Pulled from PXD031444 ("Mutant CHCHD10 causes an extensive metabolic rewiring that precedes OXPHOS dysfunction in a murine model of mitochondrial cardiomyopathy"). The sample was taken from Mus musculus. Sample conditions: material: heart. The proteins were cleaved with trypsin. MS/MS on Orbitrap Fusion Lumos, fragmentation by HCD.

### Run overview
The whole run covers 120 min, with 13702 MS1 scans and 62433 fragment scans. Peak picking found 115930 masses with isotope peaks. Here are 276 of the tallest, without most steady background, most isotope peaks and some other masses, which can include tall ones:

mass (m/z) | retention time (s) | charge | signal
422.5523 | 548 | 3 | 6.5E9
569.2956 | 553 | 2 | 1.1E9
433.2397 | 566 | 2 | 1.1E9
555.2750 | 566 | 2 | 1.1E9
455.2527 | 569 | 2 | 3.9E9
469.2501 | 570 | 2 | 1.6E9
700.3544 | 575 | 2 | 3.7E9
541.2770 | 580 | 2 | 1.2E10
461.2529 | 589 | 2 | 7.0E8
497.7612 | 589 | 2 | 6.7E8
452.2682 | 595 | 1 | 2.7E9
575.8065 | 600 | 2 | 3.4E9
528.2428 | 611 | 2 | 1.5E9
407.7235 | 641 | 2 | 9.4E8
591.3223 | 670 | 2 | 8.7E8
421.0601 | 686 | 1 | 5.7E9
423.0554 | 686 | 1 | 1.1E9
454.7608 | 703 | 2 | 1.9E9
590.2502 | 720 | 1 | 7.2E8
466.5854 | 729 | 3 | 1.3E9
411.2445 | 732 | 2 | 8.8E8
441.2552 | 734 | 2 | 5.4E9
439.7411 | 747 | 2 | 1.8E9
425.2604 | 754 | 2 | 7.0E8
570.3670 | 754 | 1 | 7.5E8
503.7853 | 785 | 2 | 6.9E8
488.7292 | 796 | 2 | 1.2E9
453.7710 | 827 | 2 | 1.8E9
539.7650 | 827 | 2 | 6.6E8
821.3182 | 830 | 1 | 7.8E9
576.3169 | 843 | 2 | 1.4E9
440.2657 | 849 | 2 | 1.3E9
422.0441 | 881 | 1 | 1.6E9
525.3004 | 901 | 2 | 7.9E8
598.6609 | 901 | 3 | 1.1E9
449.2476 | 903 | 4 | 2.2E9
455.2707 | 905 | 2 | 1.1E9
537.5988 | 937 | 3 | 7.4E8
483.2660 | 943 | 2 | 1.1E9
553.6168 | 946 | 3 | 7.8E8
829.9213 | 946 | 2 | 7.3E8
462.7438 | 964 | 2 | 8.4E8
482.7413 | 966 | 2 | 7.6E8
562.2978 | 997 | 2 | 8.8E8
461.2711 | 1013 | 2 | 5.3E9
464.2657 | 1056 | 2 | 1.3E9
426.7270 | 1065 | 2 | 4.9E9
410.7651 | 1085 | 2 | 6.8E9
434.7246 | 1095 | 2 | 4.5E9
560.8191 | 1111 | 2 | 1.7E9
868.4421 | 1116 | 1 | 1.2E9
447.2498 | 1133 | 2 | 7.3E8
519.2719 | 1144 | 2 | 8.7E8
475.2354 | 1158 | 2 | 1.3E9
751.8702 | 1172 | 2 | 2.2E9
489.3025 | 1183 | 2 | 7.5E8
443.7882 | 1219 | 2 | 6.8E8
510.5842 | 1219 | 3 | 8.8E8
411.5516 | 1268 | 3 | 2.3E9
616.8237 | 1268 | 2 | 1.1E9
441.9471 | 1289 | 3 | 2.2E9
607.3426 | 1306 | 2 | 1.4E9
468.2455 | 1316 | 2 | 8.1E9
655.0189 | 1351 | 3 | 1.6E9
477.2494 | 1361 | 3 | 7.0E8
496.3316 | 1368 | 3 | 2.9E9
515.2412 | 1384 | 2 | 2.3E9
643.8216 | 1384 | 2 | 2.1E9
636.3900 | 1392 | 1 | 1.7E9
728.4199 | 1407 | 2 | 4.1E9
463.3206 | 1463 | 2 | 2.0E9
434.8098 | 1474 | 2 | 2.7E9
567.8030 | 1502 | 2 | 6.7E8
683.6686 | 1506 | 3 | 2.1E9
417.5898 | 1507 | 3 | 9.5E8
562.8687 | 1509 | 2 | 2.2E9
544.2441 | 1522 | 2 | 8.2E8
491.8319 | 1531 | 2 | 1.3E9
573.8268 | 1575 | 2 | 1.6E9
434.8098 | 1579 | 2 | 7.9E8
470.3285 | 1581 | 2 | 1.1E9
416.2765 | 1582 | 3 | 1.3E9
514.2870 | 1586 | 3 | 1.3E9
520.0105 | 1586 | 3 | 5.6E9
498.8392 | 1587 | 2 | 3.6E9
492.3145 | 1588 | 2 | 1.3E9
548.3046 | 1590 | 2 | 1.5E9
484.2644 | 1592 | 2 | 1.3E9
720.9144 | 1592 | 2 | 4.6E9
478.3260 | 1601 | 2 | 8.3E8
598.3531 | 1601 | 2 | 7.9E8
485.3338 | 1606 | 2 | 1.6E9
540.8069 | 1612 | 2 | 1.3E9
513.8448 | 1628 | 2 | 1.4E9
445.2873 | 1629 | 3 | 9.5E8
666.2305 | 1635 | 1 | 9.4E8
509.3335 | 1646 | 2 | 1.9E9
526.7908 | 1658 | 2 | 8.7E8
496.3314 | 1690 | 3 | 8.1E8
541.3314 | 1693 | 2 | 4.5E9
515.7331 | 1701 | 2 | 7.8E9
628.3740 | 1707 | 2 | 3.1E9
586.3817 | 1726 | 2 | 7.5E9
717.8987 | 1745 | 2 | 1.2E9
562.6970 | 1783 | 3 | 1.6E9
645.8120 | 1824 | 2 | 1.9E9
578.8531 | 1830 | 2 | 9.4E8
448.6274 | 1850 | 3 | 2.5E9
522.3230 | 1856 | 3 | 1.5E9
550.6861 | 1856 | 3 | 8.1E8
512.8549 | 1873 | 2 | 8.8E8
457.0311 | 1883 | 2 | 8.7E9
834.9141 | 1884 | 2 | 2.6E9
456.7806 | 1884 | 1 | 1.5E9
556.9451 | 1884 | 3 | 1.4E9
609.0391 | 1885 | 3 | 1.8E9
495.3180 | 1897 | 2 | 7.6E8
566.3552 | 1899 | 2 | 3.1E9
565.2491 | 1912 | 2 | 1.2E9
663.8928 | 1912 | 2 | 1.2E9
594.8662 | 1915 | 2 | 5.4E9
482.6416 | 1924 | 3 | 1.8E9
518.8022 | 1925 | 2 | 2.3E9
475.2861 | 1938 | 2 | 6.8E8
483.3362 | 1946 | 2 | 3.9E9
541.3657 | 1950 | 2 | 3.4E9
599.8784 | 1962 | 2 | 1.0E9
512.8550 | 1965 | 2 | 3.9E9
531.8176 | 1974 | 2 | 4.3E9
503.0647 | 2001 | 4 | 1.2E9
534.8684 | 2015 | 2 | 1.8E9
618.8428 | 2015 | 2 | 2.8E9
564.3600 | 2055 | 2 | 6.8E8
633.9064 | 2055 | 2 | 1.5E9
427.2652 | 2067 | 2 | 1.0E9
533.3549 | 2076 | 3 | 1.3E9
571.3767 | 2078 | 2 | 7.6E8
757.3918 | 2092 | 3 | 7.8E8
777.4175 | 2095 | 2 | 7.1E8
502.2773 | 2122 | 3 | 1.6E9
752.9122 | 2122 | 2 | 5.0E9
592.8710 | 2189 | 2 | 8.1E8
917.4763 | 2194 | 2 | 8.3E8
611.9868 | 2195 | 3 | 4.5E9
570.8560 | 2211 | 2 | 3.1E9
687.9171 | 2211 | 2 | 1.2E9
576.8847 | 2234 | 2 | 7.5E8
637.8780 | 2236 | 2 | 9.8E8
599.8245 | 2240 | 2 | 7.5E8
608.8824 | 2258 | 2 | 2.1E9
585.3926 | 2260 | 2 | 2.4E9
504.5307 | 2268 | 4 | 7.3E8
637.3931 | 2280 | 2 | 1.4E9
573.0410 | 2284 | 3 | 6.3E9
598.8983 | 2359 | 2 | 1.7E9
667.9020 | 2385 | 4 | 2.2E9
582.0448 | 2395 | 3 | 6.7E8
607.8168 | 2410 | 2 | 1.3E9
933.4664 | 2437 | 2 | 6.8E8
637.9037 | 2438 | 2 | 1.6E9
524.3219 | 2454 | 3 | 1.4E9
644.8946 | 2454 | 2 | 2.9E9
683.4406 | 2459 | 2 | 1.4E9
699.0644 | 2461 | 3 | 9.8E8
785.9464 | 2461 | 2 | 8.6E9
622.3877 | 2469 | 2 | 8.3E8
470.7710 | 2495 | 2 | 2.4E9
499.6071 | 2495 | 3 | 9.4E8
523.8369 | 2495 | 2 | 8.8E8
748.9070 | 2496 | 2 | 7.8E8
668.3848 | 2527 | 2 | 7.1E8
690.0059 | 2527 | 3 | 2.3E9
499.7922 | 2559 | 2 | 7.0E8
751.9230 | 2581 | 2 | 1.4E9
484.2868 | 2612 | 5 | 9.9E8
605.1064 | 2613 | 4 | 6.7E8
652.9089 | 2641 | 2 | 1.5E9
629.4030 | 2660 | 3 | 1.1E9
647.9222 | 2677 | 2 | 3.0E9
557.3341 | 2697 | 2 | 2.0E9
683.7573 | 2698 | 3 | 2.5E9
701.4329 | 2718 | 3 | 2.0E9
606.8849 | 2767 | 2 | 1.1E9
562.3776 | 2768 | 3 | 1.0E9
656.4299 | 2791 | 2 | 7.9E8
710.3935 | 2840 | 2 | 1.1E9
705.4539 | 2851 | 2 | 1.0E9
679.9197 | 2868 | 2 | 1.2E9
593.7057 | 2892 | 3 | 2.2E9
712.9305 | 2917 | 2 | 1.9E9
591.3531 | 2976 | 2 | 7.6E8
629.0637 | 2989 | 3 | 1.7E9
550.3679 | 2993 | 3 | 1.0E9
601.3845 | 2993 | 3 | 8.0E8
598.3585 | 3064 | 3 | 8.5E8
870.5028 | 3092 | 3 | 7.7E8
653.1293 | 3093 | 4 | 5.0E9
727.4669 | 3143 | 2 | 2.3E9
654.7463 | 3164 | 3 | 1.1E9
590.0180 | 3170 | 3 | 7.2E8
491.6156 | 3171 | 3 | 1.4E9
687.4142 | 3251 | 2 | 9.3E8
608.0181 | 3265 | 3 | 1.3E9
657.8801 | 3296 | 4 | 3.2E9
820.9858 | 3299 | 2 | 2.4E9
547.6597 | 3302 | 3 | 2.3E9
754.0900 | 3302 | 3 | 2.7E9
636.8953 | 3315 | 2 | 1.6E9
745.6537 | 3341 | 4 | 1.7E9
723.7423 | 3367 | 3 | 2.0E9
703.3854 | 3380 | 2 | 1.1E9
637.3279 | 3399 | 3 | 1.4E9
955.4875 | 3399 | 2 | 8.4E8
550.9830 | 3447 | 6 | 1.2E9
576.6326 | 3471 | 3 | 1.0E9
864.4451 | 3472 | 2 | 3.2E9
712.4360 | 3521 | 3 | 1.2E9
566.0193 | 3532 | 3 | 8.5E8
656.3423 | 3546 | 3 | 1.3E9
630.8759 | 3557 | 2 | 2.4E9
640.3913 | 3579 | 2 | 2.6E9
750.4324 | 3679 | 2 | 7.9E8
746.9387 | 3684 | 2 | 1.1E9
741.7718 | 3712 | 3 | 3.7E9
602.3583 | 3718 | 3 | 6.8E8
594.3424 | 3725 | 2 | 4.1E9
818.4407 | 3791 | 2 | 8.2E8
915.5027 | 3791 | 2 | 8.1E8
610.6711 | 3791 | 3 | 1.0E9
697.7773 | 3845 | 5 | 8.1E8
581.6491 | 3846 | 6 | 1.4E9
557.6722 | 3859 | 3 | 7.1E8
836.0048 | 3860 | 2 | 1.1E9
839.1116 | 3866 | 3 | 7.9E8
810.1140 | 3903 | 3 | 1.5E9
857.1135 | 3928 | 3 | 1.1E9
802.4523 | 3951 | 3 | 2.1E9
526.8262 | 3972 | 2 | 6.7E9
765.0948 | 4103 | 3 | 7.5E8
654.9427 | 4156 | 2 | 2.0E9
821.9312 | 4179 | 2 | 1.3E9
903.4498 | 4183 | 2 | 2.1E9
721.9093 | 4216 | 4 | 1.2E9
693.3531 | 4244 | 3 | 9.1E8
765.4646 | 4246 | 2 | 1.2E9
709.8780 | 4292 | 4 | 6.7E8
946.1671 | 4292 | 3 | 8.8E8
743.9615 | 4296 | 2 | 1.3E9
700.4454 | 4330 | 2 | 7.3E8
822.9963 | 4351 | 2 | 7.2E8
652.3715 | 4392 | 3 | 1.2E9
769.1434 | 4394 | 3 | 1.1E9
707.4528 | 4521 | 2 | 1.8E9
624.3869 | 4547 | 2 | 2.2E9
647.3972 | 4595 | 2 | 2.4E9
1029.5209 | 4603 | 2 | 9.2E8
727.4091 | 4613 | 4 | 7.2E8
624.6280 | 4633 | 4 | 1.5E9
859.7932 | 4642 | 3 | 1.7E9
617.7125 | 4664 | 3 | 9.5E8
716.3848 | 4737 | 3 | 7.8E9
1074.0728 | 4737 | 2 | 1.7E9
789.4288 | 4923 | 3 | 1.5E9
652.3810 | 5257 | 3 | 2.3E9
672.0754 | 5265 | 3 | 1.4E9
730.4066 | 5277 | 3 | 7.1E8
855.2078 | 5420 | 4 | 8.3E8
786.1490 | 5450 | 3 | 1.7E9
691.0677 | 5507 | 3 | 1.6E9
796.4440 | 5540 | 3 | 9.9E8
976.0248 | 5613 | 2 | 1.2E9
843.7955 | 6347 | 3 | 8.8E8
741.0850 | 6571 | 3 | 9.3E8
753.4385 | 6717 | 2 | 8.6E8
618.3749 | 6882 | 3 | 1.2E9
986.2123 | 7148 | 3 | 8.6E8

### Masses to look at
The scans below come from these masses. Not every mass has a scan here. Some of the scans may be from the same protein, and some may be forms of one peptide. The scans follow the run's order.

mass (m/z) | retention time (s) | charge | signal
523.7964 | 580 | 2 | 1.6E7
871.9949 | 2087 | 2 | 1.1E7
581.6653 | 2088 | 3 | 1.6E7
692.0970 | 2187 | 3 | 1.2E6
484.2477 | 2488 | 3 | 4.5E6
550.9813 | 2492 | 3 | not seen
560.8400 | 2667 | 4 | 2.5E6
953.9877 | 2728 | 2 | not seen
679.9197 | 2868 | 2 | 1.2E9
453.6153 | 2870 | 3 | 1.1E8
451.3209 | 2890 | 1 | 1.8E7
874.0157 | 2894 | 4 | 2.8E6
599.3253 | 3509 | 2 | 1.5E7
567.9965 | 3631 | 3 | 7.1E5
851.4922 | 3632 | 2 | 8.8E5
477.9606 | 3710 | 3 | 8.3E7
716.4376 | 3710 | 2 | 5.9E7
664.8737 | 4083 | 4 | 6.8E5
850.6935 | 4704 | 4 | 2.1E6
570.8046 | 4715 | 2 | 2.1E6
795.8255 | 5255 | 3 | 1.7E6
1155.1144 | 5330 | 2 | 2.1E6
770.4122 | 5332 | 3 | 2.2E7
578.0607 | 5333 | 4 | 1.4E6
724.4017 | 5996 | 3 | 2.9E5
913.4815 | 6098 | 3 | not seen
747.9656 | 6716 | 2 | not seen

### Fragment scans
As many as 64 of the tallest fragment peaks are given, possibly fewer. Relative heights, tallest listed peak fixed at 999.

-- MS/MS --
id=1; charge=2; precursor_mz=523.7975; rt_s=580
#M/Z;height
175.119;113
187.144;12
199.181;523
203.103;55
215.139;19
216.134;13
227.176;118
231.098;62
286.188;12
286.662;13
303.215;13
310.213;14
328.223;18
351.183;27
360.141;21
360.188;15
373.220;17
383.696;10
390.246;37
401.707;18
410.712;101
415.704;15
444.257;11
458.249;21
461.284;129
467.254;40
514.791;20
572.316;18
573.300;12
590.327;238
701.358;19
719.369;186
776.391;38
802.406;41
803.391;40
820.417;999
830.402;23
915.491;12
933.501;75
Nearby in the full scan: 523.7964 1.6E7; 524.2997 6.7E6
Peaks accounted for: 175.119: y(1) +R | 590.327: y(4) +MQR | 719.369: y(5) +E | 360.188: y(5)^2 | 933.501: y(7) +TL | 467.254: y(7)^2 | 215.139: b(2) +LT | 328.223: b(3) +L | 572.316: y(4)-18 | 573.300: y(4)-17 | 701.358: y(5)-18 | 351.183: y(5)-18^2 | 915.491: y(7)-18 | 458.249: y(7)-18^2 | 310.213: b(3)-18 | 187.144: a(2) | 514.791: precursor-18^2
ID: LTLEMQRR
Match confidence: 90%
From: Proline dehydrogenase 1, mitochondrial (Prodh, Q9WU79)

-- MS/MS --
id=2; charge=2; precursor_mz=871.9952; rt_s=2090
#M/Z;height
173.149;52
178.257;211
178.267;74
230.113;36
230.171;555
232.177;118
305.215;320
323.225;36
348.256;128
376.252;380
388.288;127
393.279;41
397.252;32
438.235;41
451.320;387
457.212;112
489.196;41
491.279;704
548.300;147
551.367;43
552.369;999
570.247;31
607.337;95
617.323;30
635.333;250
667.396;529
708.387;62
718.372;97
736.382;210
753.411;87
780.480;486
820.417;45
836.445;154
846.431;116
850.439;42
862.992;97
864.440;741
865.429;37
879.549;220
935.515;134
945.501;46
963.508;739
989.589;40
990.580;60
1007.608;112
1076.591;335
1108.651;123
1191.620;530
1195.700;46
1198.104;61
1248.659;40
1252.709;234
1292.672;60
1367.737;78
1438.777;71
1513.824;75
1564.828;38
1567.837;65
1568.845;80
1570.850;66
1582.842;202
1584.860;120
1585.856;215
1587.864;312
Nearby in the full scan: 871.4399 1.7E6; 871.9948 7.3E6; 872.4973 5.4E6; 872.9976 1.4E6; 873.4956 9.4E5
Peaks accounted for: 451.320: y(1) +K(tmtpro) | 552.369: y(2) +T | 667.396: y(3) +D | 780.480: y(4) +I | 879.549: y(5) +V | 1007.608: y(6) +Q | 1108.651: y(7) +T | 1252.709: y(9) +GS | 1367.737: y(10) +D | 376.252: b(1) +(tmtpro)-A | 491.279: b(2) +D | 548.300: b(3) +G | 635.333: b(4) +S | 736.382: b(5) +T | 864.440: b(6) +Q | 963.508: b(7) +V | 1076.591: b(8) +I | 1191.620: b(9) +D | 1292.672: b(10) +T | 989.589: y(6)-18 | 990.580: y(6)-17 | 617.323: b(4)-18 | 718.372: b(5)-18 | 846.431: b(6)-18 | 945.501: b(7)-18 | 348.256: a(1) | 607.337: a(4) | 708.387: a(5) | 836.445: a(6) | 935.515: a(7) | 862.992: precursor-18^2 | 230.113: internal TQ | 305.215: intact tag
ID: (tmtpro)-ADGSTQVIDTK(tmtpro)
Match confidence: 99%
From: Dihydrolipoyl dehydrogenase, mitochondrial (Dld, O08749)

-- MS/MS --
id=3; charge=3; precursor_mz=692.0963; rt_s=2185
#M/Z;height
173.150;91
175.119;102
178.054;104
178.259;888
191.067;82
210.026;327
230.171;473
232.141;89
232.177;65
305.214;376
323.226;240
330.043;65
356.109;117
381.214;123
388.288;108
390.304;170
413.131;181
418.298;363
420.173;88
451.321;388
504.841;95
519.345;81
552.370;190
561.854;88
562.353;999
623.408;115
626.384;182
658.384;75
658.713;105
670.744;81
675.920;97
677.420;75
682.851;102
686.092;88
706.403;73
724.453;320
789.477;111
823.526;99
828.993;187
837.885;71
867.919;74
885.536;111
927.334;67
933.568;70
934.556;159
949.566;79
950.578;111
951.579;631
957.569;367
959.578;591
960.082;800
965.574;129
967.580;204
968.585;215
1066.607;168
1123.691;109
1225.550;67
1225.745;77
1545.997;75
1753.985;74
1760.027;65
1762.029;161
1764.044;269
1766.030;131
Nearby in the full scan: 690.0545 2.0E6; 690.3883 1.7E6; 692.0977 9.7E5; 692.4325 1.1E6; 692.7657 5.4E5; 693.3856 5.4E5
Peaks accounted for: 451.321: y(1) +K(tmtpro) | 552.370: y(2) +T | 623.408: y(3) +A | 724.453: y(4) +T | 823.526: y(5) +V | 951.579: y(6) +Q | 1066.607: y(7) +N(deam) | 828.993: y(10)^2 +TGK(tmtpro) | 418.298: b(1) +(tmtpro)-I | 519.345: b(2) +T | 504.841: b(4)^2 +GK(tmtpro) | 1123.691: b(5) +N(deam) | 562.353: b(5)^2 | 626.384: b(6)^2 +Q | 675.920: b(7)^2 +V | 933.568: y(6)-18 | 934.556: y(6)-17 | 390.304: a(1) | 686.092: precursor-18^3 | 706.403: internal TGK(tmtpro)N(deam) | 305.214: intact tag
ID: (tmtpro)-ITGK(tmtpro)N(deam)QVTATK(tmtpro)
Match confidence: 99%
From: Dihydrolipoyl dehydrogenase, mitochondrial (Dld, O08749)

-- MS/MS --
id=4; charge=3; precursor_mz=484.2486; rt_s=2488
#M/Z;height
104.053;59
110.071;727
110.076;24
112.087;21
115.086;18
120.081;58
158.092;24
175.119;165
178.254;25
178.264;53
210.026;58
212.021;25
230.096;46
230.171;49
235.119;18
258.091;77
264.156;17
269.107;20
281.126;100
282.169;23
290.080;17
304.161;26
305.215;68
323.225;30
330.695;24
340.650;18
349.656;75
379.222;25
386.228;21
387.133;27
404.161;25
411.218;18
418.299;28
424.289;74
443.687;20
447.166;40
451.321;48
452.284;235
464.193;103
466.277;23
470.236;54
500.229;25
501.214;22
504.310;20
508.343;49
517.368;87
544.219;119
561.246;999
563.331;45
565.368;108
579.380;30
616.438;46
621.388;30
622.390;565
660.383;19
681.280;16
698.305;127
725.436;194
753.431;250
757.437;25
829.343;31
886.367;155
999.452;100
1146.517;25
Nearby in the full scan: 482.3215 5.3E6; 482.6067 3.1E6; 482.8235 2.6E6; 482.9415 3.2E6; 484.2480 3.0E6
Peaks accounted for: 175.119: y(1) +R | 304.161: y(2) +E | 464.193: y(3) +C(cam) | 561.246: y(4) +P | 281.126: y(4)^2 | 698.305: y(5) +H | 349.656: y(5)^2 | 829.343: y(6) +M | 886.367: y(7) +G | 443.687: y(7)^2 | 999.452: y(8) +L | 500.229: y(8)^2 | 452.284: b(1) +(tmtpro)-F | 565.368: b(2) +L | 622.390: b(3) +G | 753.431: b(4) +M | 158.092: y(1)-17 | 447.166: y(3)-17 | 544.219: y(4)-17 | 681.280: y(5)-17 | 340.650: y(5)-18^2 | 424.289: a(1) | 725.436: a(4) | 230.096: internal PC(cam)-28 | 235.119: internal HP | 258.091: internal PC(cam) | 269.107: internal MH | 290.080: internal C(cam)E | 387.133: internal PC(cam)E | 104.053: Imm-M | 110.071: Imm-H | 112.087: Imm-R-17 | 120.081: Imm-F | 305.215: intact tag
ID: (tmtpro)-FLGMHPC(cam)ER
Match confidence: 99%
From: Coatomer subunit gamma-1 (Copg1, Q9QZE5)

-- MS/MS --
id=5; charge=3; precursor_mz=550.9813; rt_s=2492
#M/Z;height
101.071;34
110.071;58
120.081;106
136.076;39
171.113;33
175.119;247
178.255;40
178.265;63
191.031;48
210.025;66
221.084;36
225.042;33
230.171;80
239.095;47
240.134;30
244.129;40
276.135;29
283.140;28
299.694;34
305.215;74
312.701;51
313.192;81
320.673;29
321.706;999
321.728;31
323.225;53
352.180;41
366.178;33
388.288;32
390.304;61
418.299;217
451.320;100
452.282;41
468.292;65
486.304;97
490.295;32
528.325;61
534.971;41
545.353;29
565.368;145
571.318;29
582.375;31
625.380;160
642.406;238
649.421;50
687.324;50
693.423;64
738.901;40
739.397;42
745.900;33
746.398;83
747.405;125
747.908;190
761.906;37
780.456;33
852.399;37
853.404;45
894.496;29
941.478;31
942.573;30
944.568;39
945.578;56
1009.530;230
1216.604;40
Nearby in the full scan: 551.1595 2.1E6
Peaks accounted for: 175.119: y(1) +R | 545.353: y(4) +TLR | 642.406: y(5) +P | 321.706: y(5)^2 | 418.299: b(1) +(tmtpro)-L | 565.368: b(2) +F | 693.423: b(3) +Q | 780.456: b(4) +S | 894.496: b(5) +N | 1009.530: b(6) +D | 528.325: y(4)-17 | 625.380: y(5)-17 | 312.701: y(5)-18^2 | 313.192: y(5)-17^2 | 941.478: y(8)-17 | 1216.604: y(10)-17 | 390.304: a(1) | 276.135: internal FQ | 468.292: internal PTLR | 101.071: Imm-Q | 120.081: Imm-F | 305.215: intact tag
ID: (tmtpro)-LFQSNDPTLRR
Match confidence: 99%
From: Coatomer subunit gamma-1 (Copg1, Q9QZE5)

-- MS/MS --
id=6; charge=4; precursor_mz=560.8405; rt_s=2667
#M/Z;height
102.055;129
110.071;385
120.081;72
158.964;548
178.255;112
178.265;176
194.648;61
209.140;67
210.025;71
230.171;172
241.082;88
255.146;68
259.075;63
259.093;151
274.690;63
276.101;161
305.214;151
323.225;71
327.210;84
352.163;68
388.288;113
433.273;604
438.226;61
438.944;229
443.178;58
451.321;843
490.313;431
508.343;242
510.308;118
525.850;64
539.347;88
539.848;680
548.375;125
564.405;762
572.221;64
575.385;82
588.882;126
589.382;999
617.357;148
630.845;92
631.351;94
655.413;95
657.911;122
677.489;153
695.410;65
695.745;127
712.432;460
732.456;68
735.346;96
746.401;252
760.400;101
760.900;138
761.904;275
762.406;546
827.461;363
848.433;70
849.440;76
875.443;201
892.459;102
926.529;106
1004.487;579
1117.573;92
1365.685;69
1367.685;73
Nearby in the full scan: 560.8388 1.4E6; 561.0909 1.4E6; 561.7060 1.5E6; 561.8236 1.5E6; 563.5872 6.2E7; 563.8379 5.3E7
Peaks accounted for: 451.321: y(1) +K(tmtpro) | 508.343: y(2) +G | 655.413: y(3) +F | 712.432: y(4) +G | 827.461: y(5) +N(deam) | 926.529: y(6) +V | 433.273: b(1) +(tmtpro)-Q | 490.313: b(3)^2 +NK(tmtpro) | 539.848: b(4)^2 +V | 589.382: b(5)^2 +V | 657.911: b(6)^2 +H | 438.944: b(6)^3 | 510.308: b(8)^3 +VN(deam) | 695.410: y(4)-17 | 352.163: internal HVN(deam) | 110.071: Imm-H | 120.081: Imm-F | 305.214: intact tag
ID: (tmtpro)-QNK(tmtpro)VVHVN(deam)GFGK(tmtpro)
Match confidence: 99%
From: Dihydrolipoyl dehydrogenase, mitochondrial (Dld, O08749)

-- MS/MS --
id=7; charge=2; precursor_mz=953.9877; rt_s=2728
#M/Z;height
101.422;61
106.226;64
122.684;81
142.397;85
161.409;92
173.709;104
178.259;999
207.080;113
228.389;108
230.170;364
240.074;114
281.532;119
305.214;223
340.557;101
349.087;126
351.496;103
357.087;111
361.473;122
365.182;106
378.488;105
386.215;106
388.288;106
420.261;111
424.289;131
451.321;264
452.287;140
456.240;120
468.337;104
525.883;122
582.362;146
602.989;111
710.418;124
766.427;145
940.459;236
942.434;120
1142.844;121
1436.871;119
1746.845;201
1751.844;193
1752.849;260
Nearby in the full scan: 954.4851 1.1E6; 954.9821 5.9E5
Peaks accounted for: 451.321: y(1) +K(tmtpro) | 582.362: y(2) +M | 710.418: y(3) +Q | 452.287: b(1) +(tmtpro)-F | 940.459: b(5) | 424.289: a(1) | 305.214: intact tag
ID: (tmtpro)-FTEEEEQQMK(tmtpro)
Match confidence: 99%
From: Proline dehydrogenase 1, mitochondrial (Prodh, Q9WU79)

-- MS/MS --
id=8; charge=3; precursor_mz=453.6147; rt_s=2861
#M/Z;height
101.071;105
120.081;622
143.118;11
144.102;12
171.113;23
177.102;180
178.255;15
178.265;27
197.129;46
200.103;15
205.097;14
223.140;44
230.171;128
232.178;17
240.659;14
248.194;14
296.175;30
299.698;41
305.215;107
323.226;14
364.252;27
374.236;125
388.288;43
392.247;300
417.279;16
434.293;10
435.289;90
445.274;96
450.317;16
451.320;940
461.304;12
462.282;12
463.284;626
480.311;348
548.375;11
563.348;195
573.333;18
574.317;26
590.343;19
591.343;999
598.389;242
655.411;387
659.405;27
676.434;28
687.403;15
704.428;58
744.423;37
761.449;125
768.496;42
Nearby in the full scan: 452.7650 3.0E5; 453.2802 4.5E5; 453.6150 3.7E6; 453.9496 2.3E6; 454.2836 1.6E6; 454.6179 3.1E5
Peaks accounted for: 451.320: y(1) +K(tmtpro) | 598.389: y(2) +F | 299.698: y(2)^2 | 655.411: y(3) +G | 768.496: y(4) +L | 392.247: b(1) +(tmtpro)-S | 463.284: b(2) +A | 591.343: b(3) +Q | 704.428: b(4) +L | 761.449: b(5) +G | 434.293: y(1)-17 | 445.274: b(2)-18 | 573.333: b(3)-18 | 574.317: b(3)-17 | 687.403: b(4)-17 | 744.423: b(5)-17 | 364.252: a(1) | 435.289: a(2) | 563.348: a(3) | 676.434: a(4) | 143.118: internal LG-28 | 171.113: internal LG | 177.102: internal GF-28 | 200.103: internal AQ | 205.097: internal GF | 101.071: Imm-Q | 120.081: Imm-F | 305.215: intact tag
ID: (tmtpro)-SAQLGFK(tmtpro)
Match confidence: 99%
From: Dihydrolipoyl dehydrogenase, mitochondrial (Dld, O08749)

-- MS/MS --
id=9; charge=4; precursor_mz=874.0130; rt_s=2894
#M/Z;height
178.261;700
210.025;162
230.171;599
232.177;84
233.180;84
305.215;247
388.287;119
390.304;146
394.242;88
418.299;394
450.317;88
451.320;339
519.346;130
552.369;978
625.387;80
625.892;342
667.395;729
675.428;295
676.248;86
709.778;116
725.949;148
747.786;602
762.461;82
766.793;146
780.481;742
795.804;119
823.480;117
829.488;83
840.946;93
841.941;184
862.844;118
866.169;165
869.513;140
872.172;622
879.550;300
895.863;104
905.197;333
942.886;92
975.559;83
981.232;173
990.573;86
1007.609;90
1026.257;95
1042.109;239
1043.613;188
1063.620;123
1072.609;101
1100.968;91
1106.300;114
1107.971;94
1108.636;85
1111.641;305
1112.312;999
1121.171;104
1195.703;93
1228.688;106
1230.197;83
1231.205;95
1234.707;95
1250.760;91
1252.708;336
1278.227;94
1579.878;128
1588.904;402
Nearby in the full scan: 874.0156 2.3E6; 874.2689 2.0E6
Against scan 2, this peptide measures about 1750.05 Da heavier. Recurring here: that scan's y(1), y(2), y(3), y(4), y(5), y(6) and y(9).
Peaks accounted for: 451.320: y(1) +K(tmtpro) | 552.369: y(2) +T | 667.395: y(3) +D | 780.481: y(4) +I | 879.550: y(5) +V | 1007.609: y(6) +Q | 1252.708: y(9) +GST | 1072.609: y(15)^2 | 418.299: b(1) +(tmtpro)-I | 519.346: b(2) +T | 625.892: b(6)^2 | 675.428: b(7)^2 +V | 725.949: b(8)^2 +T | 1121.171: b(13)^2 | 747.786: b(13)^3 | 766.793: b(14)^3 +G | 795.804: b(15)^3 +S | 829.488: b(16)^3 +T | 872.172: b(17)^3 +Q | 905.197: b(18)^3 +V | 942.886: b(19)^3 +I | 981.232: b(20)^3 +D | 990.573: y(6)-17 | 1234.707: y(9)-18 | 390.304: a(1) | 869.513: precursor-18^4 | 305.215: intact tag
ID: (tmtpro)-ITGK(tmtpro)NQVTATK(tmtpro)ADGSTQVIDTK(tmtpro)
Match confidence: 99%
From: Dihydrolipoyl dehydrogenase, mitochondrial (Dld, O08749)

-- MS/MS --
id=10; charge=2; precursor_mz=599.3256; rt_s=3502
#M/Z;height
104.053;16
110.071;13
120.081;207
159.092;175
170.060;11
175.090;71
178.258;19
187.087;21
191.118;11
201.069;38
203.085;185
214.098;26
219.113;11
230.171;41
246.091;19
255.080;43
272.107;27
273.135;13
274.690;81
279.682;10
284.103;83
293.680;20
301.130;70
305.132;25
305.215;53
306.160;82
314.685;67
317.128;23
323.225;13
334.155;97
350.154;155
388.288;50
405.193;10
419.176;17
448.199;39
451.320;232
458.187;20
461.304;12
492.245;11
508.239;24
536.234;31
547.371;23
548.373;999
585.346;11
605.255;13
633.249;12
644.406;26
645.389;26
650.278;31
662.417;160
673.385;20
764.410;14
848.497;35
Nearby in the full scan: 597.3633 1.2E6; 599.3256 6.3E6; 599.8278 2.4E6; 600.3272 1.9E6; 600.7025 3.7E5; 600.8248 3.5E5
Peaks accounted for: 451.320: y(1) +K(tmtpro) | 548.373: y(2) +P | 662.417: y(3) +N | 848.497: y(4) +W | 203.085: b(2) +MA | 350.154: b(3) +F | 536.234: b(4) +W | 650.278: b(5) +N | 644.406: y(3)-18 | 645.389: y(3)-17 | 633.249: b(5)-17 | 175.090: a(2) | 508.239: a(4) | 191.118: internal AF-28 | 219.113: internal AF | 273.135: internal WN-28 | 301.130: internal WN | 306.160: internal FW-28 | 334.155: internal FW | 405.193: internal AFW | 448.199: internal FWN | 104.053: Imm-M | 120.081: Imm-F | 159.092: Imm-W | 305.215: intact tag
ID: MAFWNPK(tmtpro)
Match confidence: 95%
From: Glutathione S-transferase Mu 2 (Gstm2, P15626)

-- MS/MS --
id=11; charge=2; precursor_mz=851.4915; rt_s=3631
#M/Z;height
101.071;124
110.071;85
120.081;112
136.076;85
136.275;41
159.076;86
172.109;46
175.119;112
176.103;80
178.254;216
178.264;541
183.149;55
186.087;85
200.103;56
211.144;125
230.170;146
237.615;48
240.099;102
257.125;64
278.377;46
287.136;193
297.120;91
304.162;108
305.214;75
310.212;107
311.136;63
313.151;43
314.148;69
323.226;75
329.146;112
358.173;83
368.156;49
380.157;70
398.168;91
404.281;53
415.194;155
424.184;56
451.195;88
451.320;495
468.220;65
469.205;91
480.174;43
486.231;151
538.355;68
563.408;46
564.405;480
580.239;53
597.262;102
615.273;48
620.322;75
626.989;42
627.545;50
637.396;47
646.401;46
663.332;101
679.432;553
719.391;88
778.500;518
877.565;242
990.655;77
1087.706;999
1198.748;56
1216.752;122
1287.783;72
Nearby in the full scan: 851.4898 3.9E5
Peaks accounted for: 451.320: y(1) +K(tmtpro) | 564.405: y(2) +L | 679.432: y(3) +D | 778.500: y(4) +V | 877.565: y(5) +V | 990.655: y(6) +L | 1087.706: y(7) +P | 1216.752: y(8) +E | 1287.783: y(9) +A | 159.076: b(2) +TG | 287.136: b(3) +Q | 415.194: b(4) +Q | 486.231: b(5) +A | 615.273: b(6) +E | 1198.748: y(8)-18 | 398.168: b(4)-17 | 468.220: b(5)-18 | 469.205: b(5)-17 | 597.262: b(6)-18 | 172.109: internal QA-28 | 183.149: internal PL-28 | 186.087: internal GQ | 200.103: internal QA | 211.144: internal PL | 257.125: internal QQ | 310.212: internal PLV | 311.136: internal QAE-18 | 314.148: internal GQQ | 329.146: internal QAE | 637.396: internal PLVVDL | 101.071: Imm-Q | 305.214: intact tag
ID: TGQQAEPLVVDLK(tmtpro)
Match confidence: 99%
From: Disabled homolog 2 (Dab2, P98078)

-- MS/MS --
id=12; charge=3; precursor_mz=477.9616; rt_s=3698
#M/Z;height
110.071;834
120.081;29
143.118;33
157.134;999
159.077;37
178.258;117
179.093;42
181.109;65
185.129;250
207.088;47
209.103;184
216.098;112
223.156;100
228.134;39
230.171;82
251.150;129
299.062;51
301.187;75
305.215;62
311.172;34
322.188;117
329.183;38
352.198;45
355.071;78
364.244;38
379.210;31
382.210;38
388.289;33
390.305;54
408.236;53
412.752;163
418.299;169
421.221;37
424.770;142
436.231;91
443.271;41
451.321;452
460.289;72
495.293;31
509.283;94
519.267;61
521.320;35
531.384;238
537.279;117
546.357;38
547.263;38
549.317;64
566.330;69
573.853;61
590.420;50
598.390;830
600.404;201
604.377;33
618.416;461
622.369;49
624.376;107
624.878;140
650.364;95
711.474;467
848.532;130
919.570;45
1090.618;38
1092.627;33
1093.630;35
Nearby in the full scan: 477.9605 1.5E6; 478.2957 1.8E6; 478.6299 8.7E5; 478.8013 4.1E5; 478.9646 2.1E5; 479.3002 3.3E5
Peaks accounted for: 451.321: y(1) +K(tmtpro) | 598.390: y(2) +F | 711.474: y(3) +L | 848.532: y(4) +H | 424.770: y(4)^2 | 919.570: y(5) +A | 460.289: y(5)^2 | 573.853: y(8)^2 +GGI | 624.376: y(9)^2 +T | 185.129: b(2) +AL | 382.210: b(5)-18 | 495.293: b(6)-18 | 566.330: b(7)-18 | 352.198: b(8)-18^2 | 157.134: a(2) | 159.077: internal TG | 181.109: internal AH-28 | 209.103: internal AH | 216.098: internal TGG | 223.156: internal HL-28 | 228.134: internal GGI | 251.150: internal HL | 322.188: internal IAH | 329.183: internal LTGG | 379.210: internal GIAH | 110.071: Imm-H | 120.081: Imm-F | 305.215: intact tag | 624.878: y(9)^2 M+1
ID: ALTGGIAHLFK(tmtpro)
Match confidence: 99%
From: Dihydrolipoyl dehydrogenase, mitochondrial (Dld, O08749)

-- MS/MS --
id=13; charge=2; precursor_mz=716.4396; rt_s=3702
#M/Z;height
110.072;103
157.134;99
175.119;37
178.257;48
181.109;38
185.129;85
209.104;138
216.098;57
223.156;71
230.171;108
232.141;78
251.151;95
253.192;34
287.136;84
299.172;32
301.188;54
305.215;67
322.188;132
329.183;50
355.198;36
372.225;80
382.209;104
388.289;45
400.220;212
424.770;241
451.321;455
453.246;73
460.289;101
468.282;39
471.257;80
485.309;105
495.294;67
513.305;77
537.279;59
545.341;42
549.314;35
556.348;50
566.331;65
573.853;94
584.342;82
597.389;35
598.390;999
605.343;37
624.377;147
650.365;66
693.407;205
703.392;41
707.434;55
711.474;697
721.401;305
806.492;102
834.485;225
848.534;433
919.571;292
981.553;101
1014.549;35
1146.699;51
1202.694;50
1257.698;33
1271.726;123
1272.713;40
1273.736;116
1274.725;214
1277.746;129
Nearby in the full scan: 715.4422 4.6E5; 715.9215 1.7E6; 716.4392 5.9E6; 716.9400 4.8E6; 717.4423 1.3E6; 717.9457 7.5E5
Same neutral mass as scan 12, at another charge and at about the same time. Shared peaks include that scan's y(1), y(2), y(3), y(4), y(5), y(5)^2, y(8)^2 and y(9)^2.
Peaks accounted for: 451.321: y(1) +K(tmtpro) | 598.390: y(2) +F | 711.474: y(3) +L | 848.534: y(4) +H | 919.571: y(5) +A | 460.289: y(5)^2 | 545.341: y(7)^2 +GI | 1146.699: y(8) +G | 573.853: y(8)^2 | 624.377: y(9)^2 +T | 185.129: b(2) +AL | 400.220: b(5) +TGG | 513.305: b(6) +I | 584.342: b(7) +A | 721.401: b(8) +H | 834.485: b(9) +L | 981.553: b(10) +F | 382.209: b(5)-18 | 495.294: b(6)-18 | 566.331: b(7)-18 | 703.392: b(8)-18 | 157.134: a(2) | 372.225: a(5) | 485.309: a(6) | 556.348: a(7) | 693.407: a(8) | 806.492: a(9) | 707.434: precursor-18^2 | 181.109: internal AH-28 | 209.104: internal AH | 216.098: internal TGG | 223.156: internal HL-28 | 251.151: internal HL | 299.172: internal GGIA | 322.188: internal IAH | 329.183: internal LTGG | 110.072: Imm-H | 305.215: intact tag
ID: ALTGGIAHLFK(tmtpro)
Match confidence: 99%
From: Dihydrolipoyl dehydrogenase, mitochondrial (Dld, O08749)

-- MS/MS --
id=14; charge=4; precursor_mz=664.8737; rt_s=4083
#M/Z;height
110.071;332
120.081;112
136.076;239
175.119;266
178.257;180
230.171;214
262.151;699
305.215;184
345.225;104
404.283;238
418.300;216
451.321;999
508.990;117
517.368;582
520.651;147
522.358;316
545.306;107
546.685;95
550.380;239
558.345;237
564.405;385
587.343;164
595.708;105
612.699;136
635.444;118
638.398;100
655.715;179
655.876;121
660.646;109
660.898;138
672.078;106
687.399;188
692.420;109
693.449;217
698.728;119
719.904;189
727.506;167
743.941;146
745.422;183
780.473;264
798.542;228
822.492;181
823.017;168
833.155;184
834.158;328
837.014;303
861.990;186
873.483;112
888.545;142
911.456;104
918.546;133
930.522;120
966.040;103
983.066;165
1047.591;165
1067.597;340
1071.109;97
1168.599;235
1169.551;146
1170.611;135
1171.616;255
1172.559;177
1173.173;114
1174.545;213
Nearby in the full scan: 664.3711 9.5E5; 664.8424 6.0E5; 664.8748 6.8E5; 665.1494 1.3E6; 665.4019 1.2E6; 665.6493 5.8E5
Peaks accounted for: 175.119: y(1) +R | 692.420: y(6) | 888.545: y(8) +PV | 418.300: b(1) +(tmtpro)-I | 655.876: b(10)^2 | 719.904: b(11)^2 +Q | 110.071: Imm-H | 305.215: intact tag
ID: (tmtpro)-ILEATAHAQAQLGC(cam)PVIIHPGR
Match confidence: 90%
From: N-acetyltaurine hydrolase (Pter, Q60866)
Further peaks fit a co-eluting peptide: (tmtpro)-VLPLAHSQRPVGLYEELK(tmtpro)/4 at m/z 665.15, with 451.321: y(1) | 517.368: b(2) | 564.405: y(2) | 693.449: y(3) | 727.506: b(4) | 798.542: b(5) | 822.492: y(4)

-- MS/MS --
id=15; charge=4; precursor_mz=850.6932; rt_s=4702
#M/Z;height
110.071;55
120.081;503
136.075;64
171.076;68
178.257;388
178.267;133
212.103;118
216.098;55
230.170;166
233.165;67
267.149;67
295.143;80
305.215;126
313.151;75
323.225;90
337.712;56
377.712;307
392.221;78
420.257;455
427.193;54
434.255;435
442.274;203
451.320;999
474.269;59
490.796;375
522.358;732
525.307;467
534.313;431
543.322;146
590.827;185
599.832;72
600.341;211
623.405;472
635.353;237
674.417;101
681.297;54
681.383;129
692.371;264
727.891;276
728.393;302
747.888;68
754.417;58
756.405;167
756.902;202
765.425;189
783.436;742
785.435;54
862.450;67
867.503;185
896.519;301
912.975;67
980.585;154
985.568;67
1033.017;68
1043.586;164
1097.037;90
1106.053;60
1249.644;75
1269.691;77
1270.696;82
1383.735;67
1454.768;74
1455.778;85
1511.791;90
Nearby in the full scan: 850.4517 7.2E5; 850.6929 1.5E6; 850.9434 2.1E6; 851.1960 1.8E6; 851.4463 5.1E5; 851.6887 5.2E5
Peaks accounted for: 451.320: y(1) +K(tmtpro) | 522.358: y(2) +A | 623.405: y(3) +T | 783.436: y(4) +C(cam) | 392.221: y(4)^2 | 896.519: y(5) +I | 1043.586: y(6) +F | 442.274: b(1) +(tmtpro)-H | 543.322: b(2) +T | 600.341: b(3) +G | 754.417: b(5) +PG | 377.712: b(5)^2 | 867.503: b(6) +I | 434.255: b(6)^2 | 980.585: b(7) +L | 490.796: b(7)^2 | 534.313: b(8)^2 +S | 599.832: b(9)^2 +M | 1269.691: b(10) +A | 635.353: b(10)^2 | 1383.735: b(11) +N | 692.371: b(11)^2 | 1454.768: b(12) +A | 727.891: b(12)^2 | 1511.791: b(13) +G | 756.405: b(13)^2 | 765.425: y(4)-18 | 525.307: b(2)-18 | 590.827: b(9)-18^2 | 747.888: b(13)-17^2 | 1033.017: b(19)-17^2 | 1097.037: b(20)-17^2 | 212.103: internal PN | 216.098: internal NT | 267.149: internal FF-28 | 295.143: internal FF | 313.151: internal PNT | 427.193: internal PNTN | 110.071: Imm-H | 120.081: Imm-F | 305.215: intact tag | 728.393: b(12)^2 M+1 | 756.902: b(13)^2 M+1 | 1270.696: b(10) M+1 | 1455.778: b(12) M+1
ID: (tmtpro)-HTGPGILSMANAGPNTNGSQFFIC(cam)TAK(tmtpro)
Match confidence: 99%
From: Peptidyl-prolyl cis-trans isomerase A (Ppia, P17742)

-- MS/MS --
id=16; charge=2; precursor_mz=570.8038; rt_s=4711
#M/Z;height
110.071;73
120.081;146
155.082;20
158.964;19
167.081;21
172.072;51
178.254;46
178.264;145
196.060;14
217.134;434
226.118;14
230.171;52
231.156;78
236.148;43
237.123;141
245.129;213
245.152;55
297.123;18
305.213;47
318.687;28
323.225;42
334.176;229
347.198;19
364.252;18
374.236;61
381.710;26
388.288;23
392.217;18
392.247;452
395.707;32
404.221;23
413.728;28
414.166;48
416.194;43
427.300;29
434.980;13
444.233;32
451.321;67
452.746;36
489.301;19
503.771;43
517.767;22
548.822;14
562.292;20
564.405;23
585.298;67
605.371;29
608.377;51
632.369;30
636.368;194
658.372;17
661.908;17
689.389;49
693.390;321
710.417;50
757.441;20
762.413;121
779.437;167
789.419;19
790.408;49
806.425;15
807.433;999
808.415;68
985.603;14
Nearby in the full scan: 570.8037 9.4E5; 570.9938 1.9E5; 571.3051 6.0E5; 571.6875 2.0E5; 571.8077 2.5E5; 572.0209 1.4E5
Peaks accounted for: 237.123: y(2) +FA | 334.176: y(3) +P | 392.247: b(1) +(tmtpro)-S | 489.301: b(2) +P | 636.368: b(3) +F | 693.390: b(4) +G | 807.433: b(5) +N | 789.419: b(5)-18 | 790.408: b(5)-17 | 364.252: a(1) | 608.377: a(3) | 779.437: a(5) | 562.292: precursor-17^2 | 172.072: internal GN | 217.134: internal PF-28 | 245.129: internal PF | 416.194: internal PFGN | 120.081: Imm-F | 305.213: intact tag
ID: (tmtpro)-SPFGNPFA
Match confidence: 99%
From: Disabled homolog 2 (Dab2, P98078)

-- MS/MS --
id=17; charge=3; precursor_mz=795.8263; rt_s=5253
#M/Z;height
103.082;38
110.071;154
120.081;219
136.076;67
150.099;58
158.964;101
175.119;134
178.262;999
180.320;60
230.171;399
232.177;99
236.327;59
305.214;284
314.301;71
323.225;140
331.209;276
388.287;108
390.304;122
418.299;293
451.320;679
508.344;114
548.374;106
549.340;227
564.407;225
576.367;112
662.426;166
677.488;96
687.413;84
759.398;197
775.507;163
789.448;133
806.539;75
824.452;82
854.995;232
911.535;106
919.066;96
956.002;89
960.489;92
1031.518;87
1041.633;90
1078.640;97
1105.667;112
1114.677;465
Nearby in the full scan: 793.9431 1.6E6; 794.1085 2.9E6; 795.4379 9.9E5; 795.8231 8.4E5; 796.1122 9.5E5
Peaks accounted for: 451.320: y(1) +K(tmtpro) | 564.407: y(2) +L | 677.488: y(3) +L | 806.539: y(4) +E | 919.066: y(10)^2 | 418.299: b(1) +(tmtpro)-L | 549.340: b(2) +M | 662.426: b(3) +L | 775.507: b(4) +I | 854.995: b(9)^2 | 911.535: b(10)^2 +L | 390.304: a(1) | 305.214: intact tag
ID: (tmtpro)-LMLINEK(tmtpro)EELLK(tmtpro)
Match confidence: 99%
From: Protein WWC2 (Wwc2, Q6NXJ0)

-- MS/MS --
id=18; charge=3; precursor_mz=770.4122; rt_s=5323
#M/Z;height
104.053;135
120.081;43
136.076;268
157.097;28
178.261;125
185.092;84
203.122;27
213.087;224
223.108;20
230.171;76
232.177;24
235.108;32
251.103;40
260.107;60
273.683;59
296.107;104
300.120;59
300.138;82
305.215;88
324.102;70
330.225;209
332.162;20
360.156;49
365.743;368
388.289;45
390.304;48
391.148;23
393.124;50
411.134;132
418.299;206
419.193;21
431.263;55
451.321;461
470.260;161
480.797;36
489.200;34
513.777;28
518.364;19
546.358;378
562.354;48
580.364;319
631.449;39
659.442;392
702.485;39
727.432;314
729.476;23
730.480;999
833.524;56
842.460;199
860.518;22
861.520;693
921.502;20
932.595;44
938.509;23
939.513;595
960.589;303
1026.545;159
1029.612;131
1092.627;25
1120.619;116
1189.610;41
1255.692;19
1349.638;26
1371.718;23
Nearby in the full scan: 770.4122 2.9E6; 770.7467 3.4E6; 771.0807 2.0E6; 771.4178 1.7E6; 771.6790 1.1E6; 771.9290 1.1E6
Peaks accounted for: 451.321: y(1) +K(tmtpro) | 580.364: y(2) +E | 727.432: y(3) +F | 842.460: y(4) +D | 939.513: y(5) +P | 470.260: y(5)^2 | 1026.545: y(6) +S | 513.777: y(6)^2 | 1189.610: y(7) +Y | 1349.638: y(8) +C(cam) | 418.299: b(1) +(tmtpro)-I | 546.358: b(2) +Q | 659.442: b(3) +L | 730.480: b(4) +A | 861.520: b(5) +M | 960.589: b(6) +V | 1120.619: b(7) +C(cam) | 562.354: y(2)-18 | 921.502: y(5)-18 | 390.304: a(1) | 518.364: a(2) | 631.449: a(3) | 702.485: a(4) | 833.524: a(5) | 932.595: a(6) | 1092.627: a(7) | 157.097: internal SP-28 | 185.092: internal SP | 213.087: internal PD | 223.108: internal YS-28 | 251.103: internal YS | 260.107: internal VC(cam) | 296.107: internal C(cam)Y-28 | 300.120: internal SPD | 324.102: internal C(cam)Y | 360.156: internal PDF | 391.148: internal MVC(cam) | 393.124: internal C(cam)YS-18 | 411.134: internal C(cam)YS | 489.200: internal PDFE | 104.053: Imm-M | 120.081: Imm-F | 136.076: Imm-Y | 305.215: intact tag
ID: (tmtpro)-IQLAMVC(cam)YSPDFEK(tmtpro)
Match confidence: 99%
From: Glutathione S-transferase Mu 2 (Gstm2, P15626)

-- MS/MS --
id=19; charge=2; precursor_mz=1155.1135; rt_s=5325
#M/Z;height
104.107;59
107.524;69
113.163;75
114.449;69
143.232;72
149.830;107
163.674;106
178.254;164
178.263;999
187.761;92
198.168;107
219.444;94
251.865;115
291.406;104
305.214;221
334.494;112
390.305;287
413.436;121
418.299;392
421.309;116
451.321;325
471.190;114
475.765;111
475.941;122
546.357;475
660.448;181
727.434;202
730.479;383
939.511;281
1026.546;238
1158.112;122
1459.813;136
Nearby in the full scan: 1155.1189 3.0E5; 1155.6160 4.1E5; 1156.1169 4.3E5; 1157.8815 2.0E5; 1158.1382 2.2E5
The same neutral mass as scan 18, at another charge and at about the same time. Recurring here: scan 18's b(1), b(2), b(4), y(1), y(3), y(5) and y(6).
Peaks accounted for: 451.321: y(1) +K(tmtpro) | 727.434: y(3) +FE | 939.511: y(5) +PD | 1026.546: y(6) +S | 418.299: b(1) +(tmtpro)-I | 546.357: b(2) +Q | 730.479: b(4) +LA | 390.305: a(1) | 305.214: intact tag
ID: (tmtpro)-IQLAMVC(cam)YSPDFEK(tmtpro)
Match confidence: 99%
From: Glutathione S-transferase Mu 2 (Gstm2, P15626)

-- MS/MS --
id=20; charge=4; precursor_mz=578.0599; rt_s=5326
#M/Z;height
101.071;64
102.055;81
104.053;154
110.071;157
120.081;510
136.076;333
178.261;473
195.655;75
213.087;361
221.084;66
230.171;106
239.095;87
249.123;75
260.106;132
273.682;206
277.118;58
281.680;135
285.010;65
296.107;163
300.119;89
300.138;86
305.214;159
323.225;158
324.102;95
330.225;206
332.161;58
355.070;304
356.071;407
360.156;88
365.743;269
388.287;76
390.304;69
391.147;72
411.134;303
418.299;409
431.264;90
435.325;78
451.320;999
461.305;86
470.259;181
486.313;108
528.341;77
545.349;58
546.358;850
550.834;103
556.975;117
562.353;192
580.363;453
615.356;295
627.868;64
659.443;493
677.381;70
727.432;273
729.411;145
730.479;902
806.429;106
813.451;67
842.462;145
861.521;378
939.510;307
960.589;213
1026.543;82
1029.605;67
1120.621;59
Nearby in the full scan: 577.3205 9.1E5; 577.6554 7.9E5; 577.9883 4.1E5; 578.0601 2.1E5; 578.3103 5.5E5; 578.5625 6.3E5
Same neutral mass as scan 19, in a different charge state and at about the same time. Shared peaks include that scan's b(1), b(2), b(4), y(1), y(3), y(5) and y(6).
Peaks accounted for: 451.320: y(1) +K(tmtpro) | 580.363: y(2) +E | 727.432: y(3) +F | 842.462: y(4) +D | 939.510: y(5) +P | 470.259: y(5)^2 | 1026.543: y(6) +S | 418.299: b(1) +(tmtpro)-I | 546.358: b(2) +Q | 659.443: b(3) +L | 730.479: b(4) +A | 861.521: b(5) +M | 960.589: b(6) +V | 1120.621: b(7) +C(cam) | 562.353: y(2)-18 | 281.680: y(2)-18^2 | 390.304: a(1) | 213.087: internal PD | 249.123: internal FE-28 | 260.106: internal VC(cam) | 277.118: internal FE | 296.107: internal C(cam)Y-28 | 300.119: internal SPD | 324.102: internal C(cam)Y | 360.156: internal PDF | 391.147: internal MVC(cam) | 411.134: internal C(cam)YS | 101.071: Imm-Q | 102.055: Imm-E | 104.053: Imm-M | 120.081: Imm-F | 136.076: Imm-Y | 305.214: intact tag
ID: (tmtpro)-IQLAMVC(cam)YSPDFEK(tmtpro)
Match confidence: 99%
From: Glutathione S-transferase Mu 2 (Gstm2, P15626)

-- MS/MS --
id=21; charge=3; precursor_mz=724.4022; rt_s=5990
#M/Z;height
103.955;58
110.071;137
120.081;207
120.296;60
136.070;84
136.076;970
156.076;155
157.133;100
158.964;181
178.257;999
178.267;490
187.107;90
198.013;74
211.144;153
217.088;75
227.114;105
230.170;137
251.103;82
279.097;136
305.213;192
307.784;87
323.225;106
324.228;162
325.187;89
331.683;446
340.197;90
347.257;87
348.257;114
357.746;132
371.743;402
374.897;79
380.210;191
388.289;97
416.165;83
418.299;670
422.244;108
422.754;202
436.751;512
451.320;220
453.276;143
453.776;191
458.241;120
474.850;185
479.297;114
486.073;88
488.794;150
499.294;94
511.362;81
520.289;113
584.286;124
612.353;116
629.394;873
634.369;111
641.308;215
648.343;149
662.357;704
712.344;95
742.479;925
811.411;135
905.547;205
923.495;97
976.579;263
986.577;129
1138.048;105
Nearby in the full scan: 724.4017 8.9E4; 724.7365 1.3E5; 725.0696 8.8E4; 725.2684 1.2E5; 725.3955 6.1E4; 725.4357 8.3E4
Peaks accounted for: 156.076: y(1) +H | 227.114: y(2) +A | 340.197: y(3) +L | 584.286: y(5) +PM(ox) | 641.308: y(6) +G | 712.344: y(7) +A | 811.411: y(8) +V | 418.299: b(1) +(tmtpro)-I | 629.394: b(3) +PN | 742.479: b(4) +I | 905.547: b(5) +Y | 976.579: b(6) +A | 520.289: y(5)-64 | 648.343: y(7)-64 | 325.187: internal PNI | 110.071: Imm-H | 136.076: Imm-Y | 305.213: intact tag
ID: (tmtpro)-IPNIYAIGDVVAGPM(ox)LAH
Match confidence: 90%
Lower-ranked matches: (tmtpro)-IPNIYAIGDVVAGP(ox)MLAH (prob. 5%)
The peaks do not settle the modification site.
From: Dihydrolipoyl dehydrogenase, mitochondrial (Dld, O08749)

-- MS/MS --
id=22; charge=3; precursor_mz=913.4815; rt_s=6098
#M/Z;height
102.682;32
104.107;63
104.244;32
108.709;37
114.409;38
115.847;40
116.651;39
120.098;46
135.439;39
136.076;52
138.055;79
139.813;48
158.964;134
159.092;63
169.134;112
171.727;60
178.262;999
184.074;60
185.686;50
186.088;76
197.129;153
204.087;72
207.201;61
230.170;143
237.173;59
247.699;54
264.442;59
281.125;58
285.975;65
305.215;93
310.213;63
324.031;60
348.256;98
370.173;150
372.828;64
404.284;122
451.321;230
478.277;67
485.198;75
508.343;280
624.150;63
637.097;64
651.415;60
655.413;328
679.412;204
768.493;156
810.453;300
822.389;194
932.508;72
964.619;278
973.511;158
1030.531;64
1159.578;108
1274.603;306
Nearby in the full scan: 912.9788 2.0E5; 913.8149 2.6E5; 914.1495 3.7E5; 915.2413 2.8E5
Peaks accounted for: 451.321: y(1) +K(tmtpro) | 508.343: y(2) +G | 655.413: y(3) +F | 768.493: y(4) +I | 964.619: y(6) +PV | 404.284: b(1) +(tmtpro)-V | 679.412: b(3) +QF | 810.453: b(4) +M | 973.511: b(5) +Y | 1030.531: b(6) +G | 1159.578: b(7) +E | 1274.603: b(8) +D | 651.415: a(3) | 169.134: internal PV-28 | 186.088: internal NA | 197.129: internal PV | 310.213: internal PVI | 370.173: internal PSNA | 136.076: Imm-Y | 305.215: intact tag
ID: (tmtpro)-VQFMYGEDPSNAMPVIFGK(tmtpro)
Match confidence: 99%
From: Dedicator of cytokinesis protein 7 (Dock7, Q8R1A4)

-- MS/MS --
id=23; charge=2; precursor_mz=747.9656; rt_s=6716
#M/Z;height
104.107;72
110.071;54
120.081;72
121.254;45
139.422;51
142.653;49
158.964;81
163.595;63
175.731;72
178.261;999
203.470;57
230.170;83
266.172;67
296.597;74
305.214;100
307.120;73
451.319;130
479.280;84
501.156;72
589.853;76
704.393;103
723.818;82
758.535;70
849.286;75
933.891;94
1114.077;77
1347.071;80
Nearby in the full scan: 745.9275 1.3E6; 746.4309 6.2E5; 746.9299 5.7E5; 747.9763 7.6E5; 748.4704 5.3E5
Peaks accounted for: nothing assigned
ID: no confident match

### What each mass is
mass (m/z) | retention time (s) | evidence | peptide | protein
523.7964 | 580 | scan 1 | LTLEMQRR | Prodh
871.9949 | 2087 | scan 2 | (tmtpro)-ADGSTQVIDTK(tmtpro) | Dld
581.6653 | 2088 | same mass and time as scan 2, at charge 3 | (tmtpro)-ADGSTQVIDTK(tmtpro) | Dld
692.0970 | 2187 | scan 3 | (tmtpro)-ITGK(tmtpro)N(deam)QVTATK(tmtpro) | Dld
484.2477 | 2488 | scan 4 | (tmtpro)-FLGMHPC(cam)ER | Copg1
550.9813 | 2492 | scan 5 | (tmtpro)-LFQSNDPTLRR | Copg1
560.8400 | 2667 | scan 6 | (tmtpro)-QNK(tmtpro)VVHVN(deam)GFGK(tmtpro) | Dld
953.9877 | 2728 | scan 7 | (tmtpro)-FTEEEEQQMK(tmtpro) | Prodh
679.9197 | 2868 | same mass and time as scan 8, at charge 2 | (tmtpro)-SAQLGFK(tmtpro) | Dld
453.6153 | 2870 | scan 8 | (tmtpro)-SAQLGFK(tmtpro) | Dld
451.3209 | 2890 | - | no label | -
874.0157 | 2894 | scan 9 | (tmtpro)-ITGK(tmtpro)NQVTATK(tmtpro)ADGSTQVIDTK(tmtpro) | Dld
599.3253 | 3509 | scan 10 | MAFWNPK(tmtpro) | Gstm2
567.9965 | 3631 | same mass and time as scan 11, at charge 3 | TGQQAEPLVVDLK(tmtpro) | Dab2
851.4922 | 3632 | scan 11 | TGQQAEPLVVDLK(tmtpro) | Dab2
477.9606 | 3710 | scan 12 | ALTGGIAHLFK(tmtpro) | Dld
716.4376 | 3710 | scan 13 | ALTGGIAHLFK(tmtpro) | Dld
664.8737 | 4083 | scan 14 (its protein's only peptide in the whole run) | (tmtpro)-ILEATAHAQAQLGC(cam)PVIIHPGR | Pter (rests on one peptide)
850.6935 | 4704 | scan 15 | (tmtpro)-HTGPGILSMANAGPNTNGSQFFIC(cam)TAK(tmtpro) | Ppia
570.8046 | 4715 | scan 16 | (tmtpro)-SPFGNPFA | Dab2
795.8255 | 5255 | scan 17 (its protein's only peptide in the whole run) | (tmtpro)-LMLINEK(tmtpro)EELLK(tmtpro) | Wwc2 (rests on one peptide)
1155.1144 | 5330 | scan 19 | (tmtpro)-IQLAMVC(cam)YSPDFEK(tmtpro) | Gstm2
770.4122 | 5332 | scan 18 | (tmtpro)-IQLAMVC(cam)YSPDFEK(tmtpro) | Gstm2
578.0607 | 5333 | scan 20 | (tmtpro)-IQLAMVC(cam)YSPDFEK(tmtpro) | Gstm2
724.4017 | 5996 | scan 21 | (tmtpro)-IPNIYAIGDVVAGPM(ox)LAH (site uncertain) | Dld
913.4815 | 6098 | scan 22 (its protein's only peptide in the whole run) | (tmtpro)-VQFMYGEDPSNAMPVIFGK(tmtpro) | Dock7 (rests on one peptide)
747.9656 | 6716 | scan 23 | no label | -

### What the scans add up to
- Scans 1 and 7: 2 peptides of Proline dehydrogenase 1, mitochondrial (Prodh, Q9WU79). These scans cover residues 347-356 and 392-399 of its 599 residues.
- Scans 2, 3, 6, 8, 9, 12, 13 and 21: 7 peptides of Dihydrolipoyl dehydrogenase, mitochondrial (Dld, O08749). These scans cover residues 60-66, 133-177 and 347-364 of its 509 residues.
- Scans 4 and 5: 2 peptides of Coatomer subunit gamma-1 (Copg1, Q9QZE5). These scans cover residues 76-86 and 807-815 of its 874 residues.
- Scans 10, 18, 19 and 20: 2 peptides of Glutathione S-transferase Mu 2 (Gstm2, P15626). These scans cover residues 109-122 and 212-218 of its 218 residues.
- Scans 11 and 16: 2 peptides of Disabled homolog 2 (Dab2, P98078). These scans cover residues 151-163 and 759-766 of its 766 residues.